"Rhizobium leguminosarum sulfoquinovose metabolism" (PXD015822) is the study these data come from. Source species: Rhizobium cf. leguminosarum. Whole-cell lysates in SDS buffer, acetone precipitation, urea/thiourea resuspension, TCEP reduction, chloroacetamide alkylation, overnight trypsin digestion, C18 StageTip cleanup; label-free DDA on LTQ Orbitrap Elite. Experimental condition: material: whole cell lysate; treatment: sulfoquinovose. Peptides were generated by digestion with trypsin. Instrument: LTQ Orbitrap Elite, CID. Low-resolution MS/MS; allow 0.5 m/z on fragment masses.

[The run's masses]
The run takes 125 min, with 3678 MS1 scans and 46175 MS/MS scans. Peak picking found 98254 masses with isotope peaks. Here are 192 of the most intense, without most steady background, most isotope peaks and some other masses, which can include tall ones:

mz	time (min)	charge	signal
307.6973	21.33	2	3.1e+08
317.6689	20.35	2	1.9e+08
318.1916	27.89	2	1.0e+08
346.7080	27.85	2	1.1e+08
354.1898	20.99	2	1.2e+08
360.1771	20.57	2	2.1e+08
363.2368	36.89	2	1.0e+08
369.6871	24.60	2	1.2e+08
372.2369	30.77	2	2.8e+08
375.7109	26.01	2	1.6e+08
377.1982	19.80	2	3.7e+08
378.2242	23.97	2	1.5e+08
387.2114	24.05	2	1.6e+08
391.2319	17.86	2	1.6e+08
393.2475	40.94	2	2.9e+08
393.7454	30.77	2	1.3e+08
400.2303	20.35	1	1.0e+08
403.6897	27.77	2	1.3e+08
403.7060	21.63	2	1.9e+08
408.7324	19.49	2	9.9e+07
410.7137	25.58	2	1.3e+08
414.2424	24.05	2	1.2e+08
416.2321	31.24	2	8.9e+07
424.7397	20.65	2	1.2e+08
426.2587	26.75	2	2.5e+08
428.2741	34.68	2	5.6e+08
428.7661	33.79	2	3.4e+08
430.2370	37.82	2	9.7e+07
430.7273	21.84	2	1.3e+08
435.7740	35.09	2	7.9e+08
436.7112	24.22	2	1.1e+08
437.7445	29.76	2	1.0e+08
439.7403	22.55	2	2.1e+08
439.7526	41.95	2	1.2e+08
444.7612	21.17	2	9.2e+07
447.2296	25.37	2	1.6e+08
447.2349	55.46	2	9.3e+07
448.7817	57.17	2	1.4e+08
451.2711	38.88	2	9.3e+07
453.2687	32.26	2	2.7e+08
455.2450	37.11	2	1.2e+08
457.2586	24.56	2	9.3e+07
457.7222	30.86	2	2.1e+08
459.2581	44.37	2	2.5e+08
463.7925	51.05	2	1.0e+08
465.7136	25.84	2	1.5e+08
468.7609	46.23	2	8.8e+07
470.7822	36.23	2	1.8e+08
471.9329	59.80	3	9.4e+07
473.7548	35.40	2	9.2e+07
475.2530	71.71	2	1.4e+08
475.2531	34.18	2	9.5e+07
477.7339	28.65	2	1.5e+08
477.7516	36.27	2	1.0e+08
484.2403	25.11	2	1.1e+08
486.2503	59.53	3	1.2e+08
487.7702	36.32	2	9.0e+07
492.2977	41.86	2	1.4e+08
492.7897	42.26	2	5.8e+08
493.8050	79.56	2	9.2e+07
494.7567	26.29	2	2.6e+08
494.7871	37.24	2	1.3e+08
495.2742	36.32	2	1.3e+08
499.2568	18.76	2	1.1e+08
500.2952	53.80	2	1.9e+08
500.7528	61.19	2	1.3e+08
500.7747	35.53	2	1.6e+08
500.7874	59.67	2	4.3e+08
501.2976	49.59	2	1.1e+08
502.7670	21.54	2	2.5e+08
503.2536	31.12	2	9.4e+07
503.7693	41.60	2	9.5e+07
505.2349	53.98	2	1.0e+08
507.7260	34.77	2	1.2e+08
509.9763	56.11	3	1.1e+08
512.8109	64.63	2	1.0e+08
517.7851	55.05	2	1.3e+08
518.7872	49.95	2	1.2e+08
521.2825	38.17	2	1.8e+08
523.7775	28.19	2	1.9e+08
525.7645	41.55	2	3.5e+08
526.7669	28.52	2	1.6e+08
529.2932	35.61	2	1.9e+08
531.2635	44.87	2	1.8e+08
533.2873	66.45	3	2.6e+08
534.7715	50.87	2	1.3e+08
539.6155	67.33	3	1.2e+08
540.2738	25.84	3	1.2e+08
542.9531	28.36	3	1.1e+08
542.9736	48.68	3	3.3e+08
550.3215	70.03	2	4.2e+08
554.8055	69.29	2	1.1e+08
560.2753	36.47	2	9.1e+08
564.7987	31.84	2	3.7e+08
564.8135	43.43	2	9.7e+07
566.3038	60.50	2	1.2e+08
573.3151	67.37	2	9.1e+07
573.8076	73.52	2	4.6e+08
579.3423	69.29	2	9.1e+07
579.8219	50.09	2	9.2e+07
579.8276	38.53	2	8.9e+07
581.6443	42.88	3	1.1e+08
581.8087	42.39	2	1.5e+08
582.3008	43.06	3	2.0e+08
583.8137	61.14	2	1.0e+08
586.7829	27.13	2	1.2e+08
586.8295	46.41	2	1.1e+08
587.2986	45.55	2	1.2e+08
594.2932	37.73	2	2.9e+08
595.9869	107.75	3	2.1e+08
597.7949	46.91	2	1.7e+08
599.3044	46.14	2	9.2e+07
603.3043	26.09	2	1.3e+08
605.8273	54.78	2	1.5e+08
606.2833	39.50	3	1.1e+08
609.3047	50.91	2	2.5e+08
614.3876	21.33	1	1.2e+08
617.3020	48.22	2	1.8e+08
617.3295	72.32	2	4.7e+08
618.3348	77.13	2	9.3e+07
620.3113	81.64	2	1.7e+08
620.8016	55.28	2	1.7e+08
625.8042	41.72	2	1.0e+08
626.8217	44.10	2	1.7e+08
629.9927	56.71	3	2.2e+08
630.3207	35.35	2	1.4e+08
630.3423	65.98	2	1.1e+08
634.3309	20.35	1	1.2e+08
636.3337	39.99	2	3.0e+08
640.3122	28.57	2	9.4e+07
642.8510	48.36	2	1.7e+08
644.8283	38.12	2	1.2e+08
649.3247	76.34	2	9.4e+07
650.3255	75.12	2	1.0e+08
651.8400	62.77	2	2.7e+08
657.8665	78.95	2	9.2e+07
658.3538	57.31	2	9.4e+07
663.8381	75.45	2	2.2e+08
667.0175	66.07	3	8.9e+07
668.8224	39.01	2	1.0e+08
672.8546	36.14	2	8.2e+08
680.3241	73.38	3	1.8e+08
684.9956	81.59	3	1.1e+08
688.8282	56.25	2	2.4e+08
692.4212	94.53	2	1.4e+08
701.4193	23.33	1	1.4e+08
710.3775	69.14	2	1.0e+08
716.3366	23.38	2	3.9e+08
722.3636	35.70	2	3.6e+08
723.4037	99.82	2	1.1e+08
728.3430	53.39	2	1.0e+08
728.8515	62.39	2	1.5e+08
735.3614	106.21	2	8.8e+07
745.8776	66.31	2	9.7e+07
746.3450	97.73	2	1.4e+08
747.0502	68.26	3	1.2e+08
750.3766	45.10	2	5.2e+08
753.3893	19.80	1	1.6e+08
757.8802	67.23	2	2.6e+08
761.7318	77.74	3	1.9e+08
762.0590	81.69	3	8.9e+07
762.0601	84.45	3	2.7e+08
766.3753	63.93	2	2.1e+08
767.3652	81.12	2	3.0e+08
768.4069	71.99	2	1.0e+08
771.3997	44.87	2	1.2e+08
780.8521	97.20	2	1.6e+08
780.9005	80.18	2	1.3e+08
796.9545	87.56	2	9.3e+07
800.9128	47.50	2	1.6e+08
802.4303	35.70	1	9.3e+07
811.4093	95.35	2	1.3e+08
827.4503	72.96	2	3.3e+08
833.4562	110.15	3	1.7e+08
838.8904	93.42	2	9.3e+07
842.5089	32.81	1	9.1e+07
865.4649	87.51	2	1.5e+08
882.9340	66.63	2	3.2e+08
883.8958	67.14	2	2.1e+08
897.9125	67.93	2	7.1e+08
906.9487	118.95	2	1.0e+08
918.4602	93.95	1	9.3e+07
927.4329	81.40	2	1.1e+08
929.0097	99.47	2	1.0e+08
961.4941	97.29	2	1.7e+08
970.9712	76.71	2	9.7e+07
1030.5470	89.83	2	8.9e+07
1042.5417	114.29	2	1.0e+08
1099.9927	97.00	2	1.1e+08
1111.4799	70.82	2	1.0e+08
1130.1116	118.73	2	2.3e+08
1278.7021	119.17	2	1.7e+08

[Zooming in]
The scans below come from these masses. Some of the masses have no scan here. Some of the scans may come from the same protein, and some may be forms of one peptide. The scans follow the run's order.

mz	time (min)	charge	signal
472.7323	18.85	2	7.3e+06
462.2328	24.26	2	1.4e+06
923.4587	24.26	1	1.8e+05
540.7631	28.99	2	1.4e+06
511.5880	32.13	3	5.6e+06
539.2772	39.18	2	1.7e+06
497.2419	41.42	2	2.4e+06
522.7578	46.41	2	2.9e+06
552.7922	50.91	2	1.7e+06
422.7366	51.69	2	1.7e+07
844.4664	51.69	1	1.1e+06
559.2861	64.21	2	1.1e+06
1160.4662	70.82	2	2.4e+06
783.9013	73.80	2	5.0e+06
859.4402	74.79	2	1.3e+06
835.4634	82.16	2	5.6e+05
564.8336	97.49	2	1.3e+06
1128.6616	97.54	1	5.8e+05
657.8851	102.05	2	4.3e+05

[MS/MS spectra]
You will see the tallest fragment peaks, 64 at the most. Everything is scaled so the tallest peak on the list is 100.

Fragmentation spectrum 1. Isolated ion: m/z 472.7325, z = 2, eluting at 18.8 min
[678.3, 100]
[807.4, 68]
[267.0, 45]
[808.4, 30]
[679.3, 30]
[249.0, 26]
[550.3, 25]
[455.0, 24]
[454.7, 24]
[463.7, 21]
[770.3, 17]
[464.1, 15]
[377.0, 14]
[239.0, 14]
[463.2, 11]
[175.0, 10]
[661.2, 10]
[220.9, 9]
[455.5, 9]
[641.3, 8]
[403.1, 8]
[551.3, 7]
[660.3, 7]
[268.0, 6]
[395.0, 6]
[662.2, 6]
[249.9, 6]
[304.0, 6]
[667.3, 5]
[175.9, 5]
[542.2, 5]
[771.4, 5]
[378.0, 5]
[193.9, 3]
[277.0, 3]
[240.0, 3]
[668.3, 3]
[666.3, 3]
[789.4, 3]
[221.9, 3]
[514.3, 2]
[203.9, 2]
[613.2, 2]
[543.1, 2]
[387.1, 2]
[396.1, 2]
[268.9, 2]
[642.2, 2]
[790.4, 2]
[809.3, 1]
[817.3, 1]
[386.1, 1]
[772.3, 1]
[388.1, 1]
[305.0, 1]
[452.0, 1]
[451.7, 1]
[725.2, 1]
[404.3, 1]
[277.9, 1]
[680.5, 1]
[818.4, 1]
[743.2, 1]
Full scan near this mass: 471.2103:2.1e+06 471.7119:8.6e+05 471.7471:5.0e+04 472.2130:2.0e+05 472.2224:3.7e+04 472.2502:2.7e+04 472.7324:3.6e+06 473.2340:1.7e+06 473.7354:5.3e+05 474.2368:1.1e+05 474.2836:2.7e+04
Identified fragments:
- 175.0: y1 +R
- 304.0: y2 +E
- 403.1: y3 +V
- 550.3: y4 +F
- 678.3: y5 +Q
- 807.4: y6 +E
- 267.0: b2 +HE
- 542.2: b4 +QF
- 641.3: b5 +V
- 770.3: b6 +E
- 660.3: y5-H2O
- 661.2: y5-NH3
- 789.4: y6-H2O
- 249.0: b2-H2O
- 239.0: a2
- 514.3: a4
- 463.7: precursor-H2O++
- 404.3: y3 iso1
- 543.1: b4 iso1
- 551.3: y4 iso1
- 642.2: b5 iso1
- 679.3: y5 iso1
- 771.4: b6 iso1
- 790.4: y6-H2O iso1
- 808.4: y6 iso1
Top candidate: HEQFVER
Confidence: 0.99
Protein: Acyl-homoserine-lactone synthase (ELH90_35475, A0A7M3DK18, Rhizobium leguminosarum)

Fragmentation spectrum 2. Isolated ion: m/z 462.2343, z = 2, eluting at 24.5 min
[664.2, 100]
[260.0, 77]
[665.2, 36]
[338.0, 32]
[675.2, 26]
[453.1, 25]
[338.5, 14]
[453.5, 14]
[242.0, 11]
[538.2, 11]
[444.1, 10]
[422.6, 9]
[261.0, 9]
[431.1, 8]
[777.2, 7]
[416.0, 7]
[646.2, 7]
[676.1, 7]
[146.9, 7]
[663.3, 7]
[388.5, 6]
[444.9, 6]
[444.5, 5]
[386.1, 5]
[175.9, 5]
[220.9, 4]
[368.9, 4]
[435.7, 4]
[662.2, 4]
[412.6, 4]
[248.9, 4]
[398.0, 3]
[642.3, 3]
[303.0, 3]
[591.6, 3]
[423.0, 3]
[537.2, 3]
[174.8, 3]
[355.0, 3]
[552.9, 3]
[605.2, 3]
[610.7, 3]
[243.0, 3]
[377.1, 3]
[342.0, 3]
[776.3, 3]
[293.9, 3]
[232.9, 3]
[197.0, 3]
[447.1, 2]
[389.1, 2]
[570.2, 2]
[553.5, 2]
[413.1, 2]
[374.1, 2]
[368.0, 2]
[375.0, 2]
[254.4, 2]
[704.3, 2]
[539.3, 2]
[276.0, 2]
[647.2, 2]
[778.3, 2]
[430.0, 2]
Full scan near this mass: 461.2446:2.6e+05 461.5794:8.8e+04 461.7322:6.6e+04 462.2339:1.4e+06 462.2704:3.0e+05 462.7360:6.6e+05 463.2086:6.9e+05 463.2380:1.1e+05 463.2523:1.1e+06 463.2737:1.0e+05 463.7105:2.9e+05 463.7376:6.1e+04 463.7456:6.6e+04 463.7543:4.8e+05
Identified fragments:
- 260.0: y2 +LK
- 538.2: y4 +YD
- 675.2: y5 +H
- 338.0: y5++
- 776.3: y6 +T
- 386.1: b3 +FTH
- 664.2: b5 +YD
- 777.2: b6 +L
- 242.0: y2-H2O
- 646.2: b5-H2O
- 453.1: precursor-H2O++
- 539.3: y4 iso1
- 647.2: b5-H2O iso1
- 665.2: b5 iso1
- 676.1: y5 iso1
- 778.3: b6 iso1
Top candidate: FTHYDLK
Confidence: 0.99
Protein: DUF1883 domain-containing protein (A4A59_34720, A0A154I785, Rhizobium leguminosarum)

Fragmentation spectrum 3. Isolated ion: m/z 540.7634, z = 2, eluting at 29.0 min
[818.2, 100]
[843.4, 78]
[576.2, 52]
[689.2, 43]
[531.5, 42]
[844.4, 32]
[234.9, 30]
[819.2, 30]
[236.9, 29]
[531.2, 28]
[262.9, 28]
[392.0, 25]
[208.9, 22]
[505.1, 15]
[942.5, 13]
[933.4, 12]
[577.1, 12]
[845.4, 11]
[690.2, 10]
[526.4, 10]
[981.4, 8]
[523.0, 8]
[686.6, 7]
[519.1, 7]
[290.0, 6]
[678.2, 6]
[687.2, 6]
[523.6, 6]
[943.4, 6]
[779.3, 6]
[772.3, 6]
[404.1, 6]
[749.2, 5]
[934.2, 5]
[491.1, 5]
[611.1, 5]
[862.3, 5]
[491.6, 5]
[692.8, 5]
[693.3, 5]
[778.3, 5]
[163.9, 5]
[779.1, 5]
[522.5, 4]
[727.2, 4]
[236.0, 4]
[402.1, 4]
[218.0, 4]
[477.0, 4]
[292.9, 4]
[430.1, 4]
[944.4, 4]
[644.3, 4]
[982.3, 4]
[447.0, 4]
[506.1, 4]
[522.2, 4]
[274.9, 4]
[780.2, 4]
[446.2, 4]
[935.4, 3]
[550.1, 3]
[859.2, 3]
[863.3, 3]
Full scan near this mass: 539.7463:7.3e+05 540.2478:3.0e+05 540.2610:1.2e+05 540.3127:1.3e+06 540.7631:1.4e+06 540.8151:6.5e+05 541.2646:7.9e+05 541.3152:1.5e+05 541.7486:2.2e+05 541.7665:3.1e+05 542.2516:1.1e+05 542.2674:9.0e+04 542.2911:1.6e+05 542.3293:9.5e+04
Identified fragments:
- 274.9: y3 +AGK
- 404.1: y4 +E
- 519.1: y5 +D
- 576.2: y6 +G
- 689.2: y7 +L
- 818.2: y8 +E
- 981.4: y9 +Y
- 491.1: y9++
- 262.9: b2 +VY
- 392.0: b3 +E
- 505.1: b4 +L
- 934.2: b9
- 859.2: b8-H2O
- 234.9: a2
- 477.0: a4
- 778.3: a7
- 531.5: precursor-H2O++
- 506.1: b4 iso1
- 577.1: y6 iso1
- 690.2: y7 iso1
- 819.2: y8 iso1
- 935.4: b9 iso1
- 982.3: y9 iso1
Top candidate: VYELGDEAGK
Confidence: 0.99
Protein: L-threonate dehydrogenase (A4U53_04360, A0A179BNA1, Rhizobium leguminosarum)

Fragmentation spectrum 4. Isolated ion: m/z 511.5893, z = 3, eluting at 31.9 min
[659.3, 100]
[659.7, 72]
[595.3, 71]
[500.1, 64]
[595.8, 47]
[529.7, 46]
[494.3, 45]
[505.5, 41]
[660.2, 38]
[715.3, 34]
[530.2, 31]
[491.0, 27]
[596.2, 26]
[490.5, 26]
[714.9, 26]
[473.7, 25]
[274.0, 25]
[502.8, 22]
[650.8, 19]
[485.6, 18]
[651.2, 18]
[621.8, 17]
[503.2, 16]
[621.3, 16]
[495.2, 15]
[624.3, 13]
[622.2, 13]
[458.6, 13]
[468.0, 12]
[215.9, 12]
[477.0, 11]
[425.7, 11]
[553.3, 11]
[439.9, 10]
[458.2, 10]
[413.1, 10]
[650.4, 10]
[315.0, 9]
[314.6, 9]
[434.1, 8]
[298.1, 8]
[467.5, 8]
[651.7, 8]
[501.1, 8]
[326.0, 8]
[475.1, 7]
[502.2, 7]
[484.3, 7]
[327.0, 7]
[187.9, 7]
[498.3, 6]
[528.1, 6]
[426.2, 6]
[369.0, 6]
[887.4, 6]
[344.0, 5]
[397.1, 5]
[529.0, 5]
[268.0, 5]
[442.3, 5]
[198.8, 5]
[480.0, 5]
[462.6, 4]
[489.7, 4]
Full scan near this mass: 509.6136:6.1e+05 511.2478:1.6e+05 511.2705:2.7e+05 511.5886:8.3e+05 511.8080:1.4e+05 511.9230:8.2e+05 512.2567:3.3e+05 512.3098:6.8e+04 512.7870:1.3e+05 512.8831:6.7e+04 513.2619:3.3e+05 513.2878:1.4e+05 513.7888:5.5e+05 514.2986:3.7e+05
Identified fragments: none
Top candidate: not identified

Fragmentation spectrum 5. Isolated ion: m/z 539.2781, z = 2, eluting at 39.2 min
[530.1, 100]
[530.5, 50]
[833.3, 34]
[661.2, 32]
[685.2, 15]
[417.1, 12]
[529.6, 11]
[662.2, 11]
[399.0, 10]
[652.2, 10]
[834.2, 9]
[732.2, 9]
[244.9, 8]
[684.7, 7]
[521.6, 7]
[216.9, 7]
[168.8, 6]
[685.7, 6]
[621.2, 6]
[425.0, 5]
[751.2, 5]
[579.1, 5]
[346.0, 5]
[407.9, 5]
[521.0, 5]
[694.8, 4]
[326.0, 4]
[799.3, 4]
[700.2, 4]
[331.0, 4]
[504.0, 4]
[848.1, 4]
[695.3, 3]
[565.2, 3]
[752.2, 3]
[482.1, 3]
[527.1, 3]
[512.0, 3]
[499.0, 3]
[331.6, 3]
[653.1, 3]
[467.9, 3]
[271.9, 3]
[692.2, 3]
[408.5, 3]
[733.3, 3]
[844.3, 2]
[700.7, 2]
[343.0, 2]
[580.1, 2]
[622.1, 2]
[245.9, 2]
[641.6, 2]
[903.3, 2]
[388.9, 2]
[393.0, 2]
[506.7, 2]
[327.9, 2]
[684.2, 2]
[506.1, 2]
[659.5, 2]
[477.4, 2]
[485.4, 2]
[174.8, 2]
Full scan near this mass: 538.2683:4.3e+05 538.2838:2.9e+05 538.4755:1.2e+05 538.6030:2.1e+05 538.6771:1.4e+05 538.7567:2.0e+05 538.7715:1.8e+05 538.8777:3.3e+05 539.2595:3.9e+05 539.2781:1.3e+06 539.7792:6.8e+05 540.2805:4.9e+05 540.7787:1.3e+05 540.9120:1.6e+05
Identified fragments: none
Top candidate: not identified

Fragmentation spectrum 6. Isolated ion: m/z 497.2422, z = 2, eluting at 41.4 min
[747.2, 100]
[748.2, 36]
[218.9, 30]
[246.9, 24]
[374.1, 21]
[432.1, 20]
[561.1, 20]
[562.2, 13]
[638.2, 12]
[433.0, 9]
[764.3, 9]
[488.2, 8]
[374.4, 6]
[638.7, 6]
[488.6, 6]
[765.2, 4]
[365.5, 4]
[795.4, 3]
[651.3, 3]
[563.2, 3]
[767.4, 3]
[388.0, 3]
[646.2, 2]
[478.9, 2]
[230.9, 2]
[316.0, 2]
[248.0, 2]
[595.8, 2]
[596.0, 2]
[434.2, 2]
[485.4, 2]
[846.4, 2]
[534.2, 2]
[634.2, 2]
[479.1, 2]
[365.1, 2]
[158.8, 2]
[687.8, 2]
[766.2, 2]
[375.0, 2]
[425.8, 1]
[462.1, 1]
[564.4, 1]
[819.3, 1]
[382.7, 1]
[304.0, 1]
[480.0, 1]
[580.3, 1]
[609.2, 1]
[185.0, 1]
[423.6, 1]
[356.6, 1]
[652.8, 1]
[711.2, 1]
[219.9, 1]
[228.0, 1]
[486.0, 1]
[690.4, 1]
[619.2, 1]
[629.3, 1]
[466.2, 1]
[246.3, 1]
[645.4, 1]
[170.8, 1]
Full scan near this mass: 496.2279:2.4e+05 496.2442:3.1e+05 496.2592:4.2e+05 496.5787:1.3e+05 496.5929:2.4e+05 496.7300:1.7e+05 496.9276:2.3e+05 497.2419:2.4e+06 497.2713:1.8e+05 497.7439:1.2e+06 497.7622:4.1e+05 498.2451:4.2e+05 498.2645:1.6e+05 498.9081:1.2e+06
Identified fragments:
- 432.1: y4
- 561.1: y5 +E
- 747.2: y6 +W
- 374.1: y6++
- 246.9: b2 +FV
- 562.2: b4 +WE
- 218.9: a2
- 488.2: precursor-H2O++
- 563.2: b4 iso1
- 748.2: y6 iso1
Top candidate: FVWEGAER
Confidence: 0.99
Protein: DUF2948 family protein (A4U53_17685, A0A179BTP9, Rhizobium leguminosarum)

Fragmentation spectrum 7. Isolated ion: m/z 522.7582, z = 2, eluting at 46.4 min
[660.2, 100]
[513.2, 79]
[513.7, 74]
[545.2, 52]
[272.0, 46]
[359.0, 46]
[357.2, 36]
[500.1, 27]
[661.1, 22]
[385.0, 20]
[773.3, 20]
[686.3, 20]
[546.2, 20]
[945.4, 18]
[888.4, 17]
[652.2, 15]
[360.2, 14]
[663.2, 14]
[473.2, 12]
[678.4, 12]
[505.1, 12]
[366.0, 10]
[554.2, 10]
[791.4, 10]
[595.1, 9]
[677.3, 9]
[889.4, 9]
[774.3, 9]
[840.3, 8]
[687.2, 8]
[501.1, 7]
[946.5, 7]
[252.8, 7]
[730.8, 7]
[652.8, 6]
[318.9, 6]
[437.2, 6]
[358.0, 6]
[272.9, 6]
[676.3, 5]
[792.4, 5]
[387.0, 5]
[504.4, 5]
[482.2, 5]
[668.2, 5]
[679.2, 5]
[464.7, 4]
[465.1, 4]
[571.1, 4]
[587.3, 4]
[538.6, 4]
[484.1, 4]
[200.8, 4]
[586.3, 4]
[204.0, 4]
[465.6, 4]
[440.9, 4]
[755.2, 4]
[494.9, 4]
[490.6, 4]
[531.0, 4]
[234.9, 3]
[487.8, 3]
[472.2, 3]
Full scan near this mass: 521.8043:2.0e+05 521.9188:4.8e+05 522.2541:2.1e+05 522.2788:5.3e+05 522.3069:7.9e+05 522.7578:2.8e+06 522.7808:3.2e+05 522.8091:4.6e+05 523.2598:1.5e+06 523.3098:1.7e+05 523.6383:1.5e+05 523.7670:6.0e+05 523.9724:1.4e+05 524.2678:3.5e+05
Identified fragments:
- 359.0: y3 +SPR
- 545.2: y4 +W
- 660.2: y5 +D
- 888.4: y7 +DI
- 945.4: y8 +G
- 473.2: y8++
- 385.0: b4
- 500.1: b5 +D
- 686.3: b6 +W
- 482.2: b5-H2O
- 668.2: b6-H2O
- 357.2: a4
- 472.2: a5
- 272.0: b3 or y2
- 773.3: y6 or b7
- 513.7: precursor-H2O++
- 360.2: y3 iso1
- 501.1: b5 iso1
- 546.2: y4 iso1
- 661.1: y5 iso1
- 687.2: b6 iso1
- 889.4: y7 iso1
- 946.5: y8 iso1
Top candidate: VGDIDWSPR
Confidence: 0.99
Protein: DUF2948 family protein (A4U53_17685, A0A179BTP9, Rhizobium leguminosarum)

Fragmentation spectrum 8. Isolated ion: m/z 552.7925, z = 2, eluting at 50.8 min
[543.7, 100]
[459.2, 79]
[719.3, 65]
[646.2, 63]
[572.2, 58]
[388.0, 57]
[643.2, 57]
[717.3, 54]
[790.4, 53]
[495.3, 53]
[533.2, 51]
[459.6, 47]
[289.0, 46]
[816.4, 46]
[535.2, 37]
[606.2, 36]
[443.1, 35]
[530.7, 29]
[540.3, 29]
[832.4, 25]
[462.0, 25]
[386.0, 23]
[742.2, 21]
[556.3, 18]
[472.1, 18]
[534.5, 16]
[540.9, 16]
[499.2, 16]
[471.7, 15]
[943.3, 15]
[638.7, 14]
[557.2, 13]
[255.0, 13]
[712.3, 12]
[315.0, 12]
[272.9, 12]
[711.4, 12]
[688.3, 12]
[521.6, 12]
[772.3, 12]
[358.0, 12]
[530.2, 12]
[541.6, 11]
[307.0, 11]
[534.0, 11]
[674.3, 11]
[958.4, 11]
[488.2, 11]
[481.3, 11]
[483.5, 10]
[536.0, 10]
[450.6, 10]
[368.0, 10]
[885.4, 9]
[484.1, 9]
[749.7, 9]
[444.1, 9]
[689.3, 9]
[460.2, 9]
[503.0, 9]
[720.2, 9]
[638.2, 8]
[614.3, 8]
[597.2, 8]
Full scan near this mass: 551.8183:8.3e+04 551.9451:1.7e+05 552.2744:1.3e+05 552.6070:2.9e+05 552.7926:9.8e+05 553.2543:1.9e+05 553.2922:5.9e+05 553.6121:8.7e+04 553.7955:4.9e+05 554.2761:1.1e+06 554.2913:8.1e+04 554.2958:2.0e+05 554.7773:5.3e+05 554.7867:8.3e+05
Identified fragments:
- 289.0: y2 +NR
- 388.0: y3 +V
- 459.2: y4 +A
- 572.2: y5 +L
- 643.2: y6 +A
- 790.4: y7 +F
- 459.6: y8++ +Q
- 495.3: y9++ +A
- 315.0: b3 +DAQ
- 462.0: b4 +F
- 533.2: b5 +A
- 646.2: b6 +L
- 717.3: b7 +A
- 816.4: b8 +V
- 543.7: precursor-H2O++
Top candidate: DAQFALAVNR
Confidence: 0.99
Protein: DUF2948 family protein (A4U53_17685, A0A179BTP9, Rhizobium leguminosarum)

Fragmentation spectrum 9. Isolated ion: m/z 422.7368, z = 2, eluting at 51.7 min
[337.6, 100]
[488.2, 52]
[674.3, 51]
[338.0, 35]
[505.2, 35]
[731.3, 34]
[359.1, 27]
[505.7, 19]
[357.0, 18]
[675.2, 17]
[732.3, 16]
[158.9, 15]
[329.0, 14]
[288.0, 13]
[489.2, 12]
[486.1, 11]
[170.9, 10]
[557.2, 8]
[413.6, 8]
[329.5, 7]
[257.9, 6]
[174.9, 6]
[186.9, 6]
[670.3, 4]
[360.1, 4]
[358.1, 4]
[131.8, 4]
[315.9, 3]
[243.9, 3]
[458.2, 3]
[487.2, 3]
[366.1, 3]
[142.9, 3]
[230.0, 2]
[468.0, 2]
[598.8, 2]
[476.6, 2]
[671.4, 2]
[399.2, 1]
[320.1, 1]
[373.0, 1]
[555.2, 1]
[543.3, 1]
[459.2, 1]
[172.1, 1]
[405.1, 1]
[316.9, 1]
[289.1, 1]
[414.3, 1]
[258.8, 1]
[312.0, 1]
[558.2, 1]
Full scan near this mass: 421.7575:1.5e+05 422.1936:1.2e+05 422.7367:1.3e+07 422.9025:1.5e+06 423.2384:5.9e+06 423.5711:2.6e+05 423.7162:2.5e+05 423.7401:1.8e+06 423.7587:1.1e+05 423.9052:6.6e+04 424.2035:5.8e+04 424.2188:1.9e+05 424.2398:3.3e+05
Identified fragments:
- 174.9: y1 +R
- 288.0: y2 +L
- 359.1: y3 +A
- 488.2: y4 +E
- 674.3: y5 +W
- 337.6: y5++
- 731.3: y6 +G
- 366.1: y6++
- 170.9: b2 +LG
- 357.0: b3 +W
- 486.1: b4 +E
- 557.2: b5 +A
- 670.3: b6 +L
- 142.9: a2
- 329.0: a3
- 458.2: a4
- 413.6: precursor-H2O++
- 158.9: imm W
- 358.1: b3 iso1
- 360.1: y3 iso1
- 487.2: b4 iso1
- 489.2: y4 iso1
- 558.2: b5 iso1
- 671.4: b6 iso1
- 675.2: y5 iso1
- 732.3: y6 iso1
Top candidate: LGWEALR
Confidence: 0.99
Protein: Acyl-homoserine-lactone synthase (ELH90_35475, A0A7M3DK18, Rhizobium leguminosarum)

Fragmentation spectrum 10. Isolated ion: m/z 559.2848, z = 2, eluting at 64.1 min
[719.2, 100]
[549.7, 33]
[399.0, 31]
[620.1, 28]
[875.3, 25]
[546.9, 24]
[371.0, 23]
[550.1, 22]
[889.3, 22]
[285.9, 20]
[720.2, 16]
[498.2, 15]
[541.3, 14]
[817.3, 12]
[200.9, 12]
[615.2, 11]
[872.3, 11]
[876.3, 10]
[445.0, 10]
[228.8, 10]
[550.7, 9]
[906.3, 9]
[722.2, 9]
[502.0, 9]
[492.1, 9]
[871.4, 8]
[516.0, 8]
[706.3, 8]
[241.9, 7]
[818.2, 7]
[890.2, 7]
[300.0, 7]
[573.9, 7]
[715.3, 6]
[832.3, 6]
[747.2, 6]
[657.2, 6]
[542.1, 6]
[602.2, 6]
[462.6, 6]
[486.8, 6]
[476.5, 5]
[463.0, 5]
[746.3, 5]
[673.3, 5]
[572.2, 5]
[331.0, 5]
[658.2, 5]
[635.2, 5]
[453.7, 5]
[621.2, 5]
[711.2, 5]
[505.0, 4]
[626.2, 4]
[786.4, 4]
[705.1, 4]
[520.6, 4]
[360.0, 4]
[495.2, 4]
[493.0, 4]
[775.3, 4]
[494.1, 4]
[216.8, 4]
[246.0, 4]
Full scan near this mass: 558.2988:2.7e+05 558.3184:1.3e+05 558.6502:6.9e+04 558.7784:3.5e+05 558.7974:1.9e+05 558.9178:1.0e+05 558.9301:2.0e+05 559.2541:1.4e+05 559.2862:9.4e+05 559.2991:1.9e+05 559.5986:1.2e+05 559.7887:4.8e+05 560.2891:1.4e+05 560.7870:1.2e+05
Identified fragments:
- 246.0: y2 +AR
- 492.1: y4 +DM
- 620.1: y5 +Q
- 719.2: y6 +V
- 832.3: y7 +I
- 889.3: y8 +G
- 445.0: y8++
- 228.8: b2 +DL
- 285.9: b3 +G
- 399.0: b4 +I
- 498.2: b5 +V
- 626.2: b6 +Q
- 872.3: b8 +DM
- 200.9: a2
- 371.0: a4
- 550.1: precursor-H2O++
- 621.2: y5 iso1
- 720.2: y6 iso1
- 890.2: y8 iso1
Top candidate: DLGIVQDMAR
Confidence: 0.99
Protein: L-threonate dehydrogenase (A4U53_04360, A0A179BNA1, Rhizobium leguminosarum)

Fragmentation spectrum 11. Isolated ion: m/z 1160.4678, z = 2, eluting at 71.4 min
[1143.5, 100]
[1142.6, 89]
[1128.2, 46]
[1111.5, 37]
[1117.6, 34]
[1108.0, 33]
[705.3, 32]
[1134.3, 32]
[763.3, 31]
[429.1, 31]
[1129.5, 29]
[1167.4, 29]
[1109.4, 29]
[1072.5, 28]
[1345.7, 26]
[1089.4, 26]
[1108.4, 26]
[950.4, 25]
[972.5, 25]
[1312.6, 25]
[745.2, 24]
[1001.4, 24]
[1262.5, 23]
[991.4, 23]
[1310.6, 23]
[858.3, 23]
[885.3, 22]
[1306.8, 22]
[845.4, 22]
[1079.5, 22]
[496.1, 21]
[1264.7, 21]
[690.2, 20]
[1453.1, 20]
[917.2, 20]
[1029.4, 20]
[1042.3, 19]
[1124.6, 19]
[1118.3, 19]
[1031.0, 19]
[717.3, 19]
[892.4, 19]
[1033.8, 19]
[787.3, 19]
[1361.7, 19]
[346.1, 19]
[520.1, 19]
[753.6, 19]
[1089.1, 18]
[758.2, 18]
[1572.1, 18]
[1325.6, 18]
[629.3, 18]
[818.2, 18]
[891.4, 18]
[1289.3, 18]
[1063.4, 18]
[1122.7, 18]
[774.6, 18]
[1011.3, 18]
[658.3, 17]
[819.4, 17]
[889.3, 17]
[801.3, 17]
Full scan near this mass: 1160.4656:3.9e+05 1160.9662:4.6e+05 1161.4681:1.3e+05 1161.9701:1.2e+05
Identified fragments: none
Top candidate: unidentified

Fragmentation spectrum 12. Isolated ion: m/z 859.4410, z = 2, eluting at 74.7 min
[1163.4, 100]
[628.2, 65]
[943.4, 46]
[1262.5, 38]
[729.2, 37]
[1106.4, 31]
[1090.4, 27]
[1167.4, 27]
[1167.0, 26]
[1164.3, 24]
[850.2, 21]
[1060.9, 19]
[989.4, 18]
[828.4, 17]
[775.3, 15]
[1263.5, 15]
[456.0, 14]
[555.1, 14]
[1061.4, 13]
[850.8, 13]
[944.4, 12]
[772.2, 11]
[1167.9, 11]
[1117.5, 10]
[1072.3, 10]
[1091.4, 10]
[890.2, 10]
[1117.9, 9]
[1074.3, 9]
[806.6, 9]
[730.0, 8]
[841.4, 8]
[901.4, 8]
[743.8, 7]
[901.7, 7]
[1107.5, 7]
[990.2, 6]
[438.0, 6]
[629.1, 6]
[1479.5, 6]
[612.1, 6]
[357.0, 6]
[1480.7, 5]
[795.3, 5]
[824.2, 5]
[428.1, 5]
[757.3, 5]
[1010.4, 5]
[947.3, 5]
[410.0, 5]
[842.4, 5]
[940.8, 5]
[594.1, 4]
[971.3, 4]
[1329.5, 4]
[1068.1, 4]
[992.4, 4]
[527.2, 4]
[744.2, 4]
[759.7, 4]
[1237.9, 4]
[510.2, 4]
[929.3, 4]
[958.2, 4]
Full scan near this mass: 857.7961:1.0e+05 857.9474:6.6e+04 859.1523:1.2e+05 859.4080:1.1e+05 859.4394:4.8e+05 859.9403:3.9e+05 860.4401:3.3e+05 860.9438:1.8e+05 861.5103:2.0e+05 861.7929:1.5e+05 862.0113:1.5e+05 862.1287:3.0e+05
Identified fragments:
- 628.2: y6
- 729.2: y7 +T
- 828.4: y8 +V
- 943.4: y9 +D
- 1106.4: y10 +Y
- 1163.4: y11 +G
- 1262.5: y12 +V
- 795.3: y15++ +LDV
- 357.0: b4
- 456.0: b5 +V
- 555.1: b6 +V
- 612.1: b7 +G
- 775.3: b8 +Y
- 890.2: b9 +D
- 989.4: b10 +V
- 1090.4: b11 +T
- 1329.5: b14 +PAA
- 438.0: b5-H2O
- 594.1: b7-H2O
- 757.3: b8-H2O
- 971.3: b10-H2O
- 1072.3: b11-H2O
- 428.1: a5
- 527.2: a6
- 850.2: precursor-H2O++
- 629.1: y6 iso1
- 730.0: y7 iso1
- 944.4: y9 iso1
- 990.2: b10 iso1
- 1091.4: b11 iso1
- 1107.5: y10 iso1
- 1164.3: y11 iso1
- 1263.5: y12 iso1
Top candidate: AGLDVVGYDVTPAAVDR
Confidence: 0.99
Protein: L-threonate dehydrogenase (A4U53_04360, A0A179BNA1, Rhizobium leguminosarum)

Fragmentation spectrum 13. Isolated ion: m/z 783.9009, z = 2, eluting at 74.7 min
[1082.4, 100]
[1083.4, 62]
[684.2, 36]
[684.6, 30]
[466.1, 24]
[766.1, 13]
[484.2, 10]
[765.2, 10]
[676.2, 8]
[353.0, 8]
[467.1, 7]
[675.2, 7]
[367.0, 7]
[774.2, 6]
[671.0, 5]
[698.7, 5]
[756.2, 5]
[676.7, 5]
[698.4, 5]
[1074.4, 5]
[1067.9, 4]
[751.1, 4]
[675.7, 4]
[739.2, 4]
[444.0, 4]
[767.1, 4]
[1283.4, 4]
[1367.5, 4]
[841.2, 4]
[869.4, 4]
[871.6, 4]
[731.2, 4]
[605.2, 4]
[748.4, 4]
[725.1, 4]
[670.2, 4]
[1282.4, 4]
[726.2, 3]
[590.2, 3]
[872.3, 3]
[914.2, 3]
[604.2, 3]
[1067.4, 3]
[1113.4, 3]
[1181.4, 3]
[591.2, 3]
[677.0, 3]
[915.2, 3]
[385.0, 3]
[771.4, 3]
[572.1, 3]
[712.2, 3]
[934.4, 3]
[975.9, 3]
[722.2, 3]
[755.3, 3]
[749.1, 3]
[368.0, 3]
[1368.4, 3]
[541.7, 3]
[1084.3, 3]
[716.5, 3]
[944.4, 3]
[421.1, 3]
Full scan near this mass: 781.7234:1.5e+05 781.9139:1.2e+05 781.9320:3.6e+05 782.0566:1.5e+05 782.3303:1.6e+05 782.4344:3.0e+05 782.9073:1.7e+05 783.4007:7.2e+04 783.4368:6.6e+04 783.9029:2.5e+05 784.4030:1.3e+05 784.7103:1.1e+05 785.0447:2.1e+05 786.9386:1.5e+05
Identified fragments: none
Top candidate: none found

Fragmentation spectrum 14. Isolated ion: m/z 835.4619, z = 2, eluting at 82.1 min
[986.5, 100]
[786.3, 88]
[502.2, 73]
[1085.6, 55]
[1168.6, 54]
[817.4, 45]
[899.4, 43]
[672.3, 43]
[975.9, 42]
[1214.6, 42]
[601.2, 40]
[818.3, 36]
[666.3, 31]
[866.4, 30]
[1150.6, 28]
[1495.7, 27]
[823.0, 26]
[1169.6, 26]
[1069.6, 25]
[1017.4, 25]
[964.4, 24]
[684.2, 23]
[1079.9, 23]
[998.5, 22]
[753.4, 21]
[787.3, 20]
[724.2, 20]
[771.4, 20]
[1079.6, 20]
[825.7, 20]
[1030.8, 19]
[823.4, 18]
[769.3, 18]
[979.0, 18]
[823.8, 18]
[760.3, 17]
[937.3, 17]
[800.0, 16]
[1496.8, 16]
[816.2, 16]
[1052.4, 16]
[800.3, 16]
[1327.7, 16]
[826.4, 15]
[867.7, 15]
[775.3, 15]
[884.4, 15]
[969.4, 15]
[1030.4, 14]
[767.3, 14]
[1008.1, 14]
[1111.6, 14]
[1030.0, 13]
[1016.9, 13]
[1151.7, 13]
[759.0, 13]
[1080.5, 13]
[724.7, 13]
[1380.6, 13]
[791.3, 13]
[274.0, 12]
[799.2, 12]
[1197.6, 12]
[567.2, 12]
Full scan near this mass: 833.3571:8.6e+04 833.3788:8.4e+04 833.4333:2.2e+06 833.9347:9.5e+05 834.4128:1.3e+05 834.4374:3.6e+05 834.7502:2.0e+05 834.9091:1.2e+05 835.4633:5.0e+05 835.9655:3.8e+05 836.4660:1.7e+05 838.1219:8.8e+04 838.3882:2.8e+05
Identified fragments:
- 274.0: y2 +VR
- 502.2: y4 +NN
- 601.2: y5 +V
- 672.3: y6 +A
- 786.3: y7 +N
- 899.4: y8 +L
- 986.5: y9 +S
- 1085.6: y10 +V
- 1214.6: y11 +E
- 1327.7: y12 +I
- 800.0: y15++ +GTI
- 684.2: b7
- 884.4: b9 +SL
- 998.5: b10 +N
- 1069.6: b11 +A
- 1168.6: b12 +V
- 1495.7: b15 +NNV
- 769.3: y7-NH3
- 969.4: y9-NH3
- 567.2: b6-H2O
- 666.3: b7-H2O
- 753.4: b8-H2O
- 866.4: b9-H2O
- 1052.4: b11-NH3
- 1150.6: b12-H2O
- 771.4: b8 or y14++
- 826.4: precursor-H2O++
- 787.3: y7 iso1
- 1151.7: b12-H2O iso1
- 1169.6: b12 iso1
- 1496.8: b15 iso1
Top candidate: AGTIIEVSLNAVNNVR
Confidence: 0.99
Protein: DUF1883 domain-containing protein (A4A59_34720, A0A154I785, Rhizobium leguminosarum)

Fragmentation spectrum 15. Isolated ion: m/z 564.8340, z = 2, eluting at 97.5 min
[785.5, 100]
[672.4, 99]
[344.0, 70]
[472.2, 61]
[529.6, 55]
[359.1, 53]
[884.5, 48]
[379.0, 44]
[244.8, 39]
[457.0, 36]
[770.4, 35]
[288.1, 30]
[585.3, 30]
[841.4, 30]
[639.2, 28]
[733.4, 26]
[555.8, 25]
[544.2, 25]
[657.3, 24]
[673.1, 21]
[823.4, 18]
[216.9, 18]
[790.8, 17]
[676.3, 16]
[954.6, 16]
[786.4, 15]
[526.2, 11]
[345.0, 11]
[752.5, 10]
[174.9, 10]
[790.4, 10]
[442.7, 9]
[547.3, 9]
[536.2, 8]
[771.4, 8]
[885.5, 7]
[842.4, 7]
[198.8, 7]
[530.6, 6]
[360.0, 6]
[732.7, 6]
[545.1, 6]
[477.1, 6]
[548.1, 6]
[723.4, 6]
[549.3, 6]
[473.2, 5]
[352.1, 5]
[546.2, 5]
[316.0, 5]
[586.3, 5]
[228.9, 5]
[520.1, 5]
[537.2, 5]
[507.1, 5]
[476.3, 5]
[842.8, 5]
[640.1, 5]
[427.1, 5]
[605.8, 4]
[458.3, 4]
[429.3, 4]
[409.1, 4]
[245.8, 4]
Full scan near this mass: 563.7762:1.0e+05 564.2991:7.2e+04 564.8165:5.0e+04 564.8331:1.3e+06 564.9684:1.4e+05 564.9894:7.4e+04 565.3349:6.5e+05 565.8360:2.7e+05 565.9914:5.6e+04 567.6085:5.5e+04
Identified fragments:
- 174.9: y1 +R
- 288.1: y2 +L
- 359.1: y3 +A
- 472.2: y4 +L
- 585.3: y5 +L
- 672.4: y6 +S
- 785.5: y7 +L
- 884.5: y8 +V
- 442.7: y8++
- 244.8: b2 +DE
- 344.0: b3 +V
- 457.0: b4 +L
- 544.2: b5 +S
- 657.3: b6 +L
- 770.4: b7 +L
- 841.4: b8 +A
- 954.6: b9 +L
- 526.2: b5-H2O
- 639.2: b6-H2O
- 823.4: b8-H2O
- 216.9: a2
- 316.0: a3
- 555.8: precursor-H2O++
- 360.0: y3 iso1
- 473.2: y4 iso1
- 545.1: b5 iso1
- 586.3: y5 iso1
- 640.1: b6-H2O iso1
- 771.4: b7 iso1
- 786.4: y7 iso1
- 842.4: b8 iso1
- 885.5: y8 iso1
Top candidate: DEVLSLLALR
Confidence: 0.99
Protein: DUF2948 family protein (A4U53_17685, A0A179BTP9, Rhizobium leguminosarum)

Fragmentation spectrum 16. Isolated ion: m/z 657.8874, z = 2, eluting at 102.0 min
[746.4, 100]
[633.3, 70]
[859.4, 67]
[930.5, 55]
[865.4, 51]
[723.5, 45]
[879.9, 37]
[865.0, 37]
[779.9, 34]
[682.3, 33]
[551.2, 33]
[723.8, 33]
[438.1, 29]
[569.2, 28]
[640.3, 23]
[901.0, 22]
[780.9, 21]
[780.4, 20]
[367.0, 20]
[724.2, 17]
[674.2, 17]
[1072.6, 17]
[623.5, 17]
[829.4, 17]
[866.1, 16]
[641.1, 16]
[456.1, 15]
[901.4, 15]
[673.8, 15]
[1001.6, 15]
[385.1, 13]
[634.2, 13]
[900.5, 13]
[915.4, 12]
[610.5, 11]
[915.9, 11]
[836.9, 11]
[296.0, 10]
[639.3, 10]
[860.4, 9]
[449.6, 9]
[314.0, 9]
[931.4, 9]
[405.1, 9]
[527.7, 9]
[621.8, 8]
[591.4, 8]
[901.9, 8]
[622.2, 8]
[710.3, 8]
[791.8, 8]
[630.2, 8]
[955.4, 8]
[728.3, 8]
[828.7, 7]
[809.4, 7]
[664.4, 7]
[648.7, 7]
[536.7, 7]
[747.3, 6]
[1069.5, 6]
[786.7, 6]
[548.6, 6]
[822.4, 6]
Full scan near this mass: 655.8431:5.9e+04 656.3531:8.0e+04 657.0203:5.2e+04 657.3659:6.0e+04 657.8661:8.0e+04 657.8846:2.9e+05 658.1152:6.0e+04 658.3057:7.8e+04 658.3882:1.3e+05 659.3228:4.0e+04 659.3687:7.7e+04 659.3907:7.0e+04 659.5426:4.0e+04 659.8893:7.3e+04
Identified fragments:
- 633.3: y5
- 746.4: y6 +L
- 859.4: y7 +I
- 930.5: y8 +A
- 1001.6: y9 +A
- 1072.6: y10 +A
- 536.7: y10++
- 314.0: b3 +ELA
- 385.1: b4 +A
- 456.1: b5 +A
- 569.2: b6 +I
- 682.3: b7 +L
- 728.3: y6-H2O
- 438.1: b5-H2O
- 551.2: b6-H2O
- 664.4: b7-H2O
- 648.7: precursor-H2O++
- 634.2: y5 iso1
- 747.3: y6 iso1
- 860.4: y7 iso1
- 931.4: y8 iso1
Top candidate: ELAAAILPFLEK
Confidence: 0.99
Protein: Trehalase (A4U53_26620, A0A179BKN2, Rhizobium leguminosarum)

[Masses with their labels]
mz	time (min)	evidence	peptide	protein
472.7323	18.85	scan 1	HEQFVER	Acyl-homoserine-lactone synthase (A0A7M3DK18)
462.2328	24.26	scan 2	FTHYDLK	DUF1883 domain-containing protein (A0A154I785)
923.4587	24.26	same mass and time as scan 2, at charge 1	FTHYDLK	DUF1883 domain-containing protein (A0A154I785)
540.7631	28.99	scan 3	VYELGDEAGK	L-threonate dehydrogenase (A0A179BNA1)
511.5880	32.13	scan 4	no label	-
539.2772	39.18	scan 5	no label	-
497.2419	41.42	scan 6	FVWEGAER	DUF2948 family protein (A0A179BTP9)
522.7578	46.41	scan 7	VGDIDWSPR	DUF2948 family protein (A0A179BTP9)
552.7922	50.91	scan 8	DAQFALAVNR	DUF2948 family protein (A0A179BTP9)
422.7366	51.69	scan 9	LGWEALR	Acyl-homoserine-lactone synthase (A0A7M3DK18)
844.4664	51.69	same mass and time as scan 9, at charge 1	LGWEALR	Acyl-homoserine-lactone synthase (A0A7M3DK18)
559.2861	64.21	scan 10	DLGIVQDMAR	L-threonate dehydrogenase (A0A179BNA1)
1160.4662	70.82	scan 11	no label	-
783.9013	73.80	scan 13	no label	-
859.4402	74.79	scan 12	AGLDVVGYDVTPAAVDR	L-threonate dehydrogenase (A0A179BNA1)
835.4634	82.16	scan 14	AGTIIEVSLNAVNNVR	DUF1883 domain-containing protein (A0A154I785)
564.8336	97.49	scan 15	DEVLSLLALR	DUF2948 family protein (A0A179BTP9)
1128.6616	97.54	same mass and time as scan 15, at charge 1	DEVLSLLALR	DUF2948 family protein (A0A179BTP9)
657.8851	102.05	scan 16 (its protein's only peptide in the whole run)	ELAAAILPFLEK	Trehalase (A0A179BKN2) (rests on one peptide)

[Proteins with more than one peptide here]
- Scans 1 and 9: 2 peptides of Acyl-homoserine-lactone synthase (ELH90_35475, A0A7M3DK18, Rhizobium leguminosarum). These scans cover residues 9-22 of its 216 residues.
- Scans 2 and 14: 2 peptides of DUF1883 domain-containing protein (A4A59_34720, A0A154I785, Rhizobium leguminosarum). These scans cover residues 8-14 and 18-33 of its 103 residues.
- Scans 3, 10 and 12: 3 peptides of L-threonate dehydrogenase (A4U53_04360, A0A179BNA1, Rhizobium leguminosarum). These scans cover residues 33-49, 168-177 and 251-260 of its 314 residues.
- Scans 6, 7, 8 and 15: 4 peptides of DUF2948 family protein (A4U53_17685, A0A179BTP9, Rhizobium leguminosarum). These scans cover residues 28-54 and 85-94 of its 143 residues.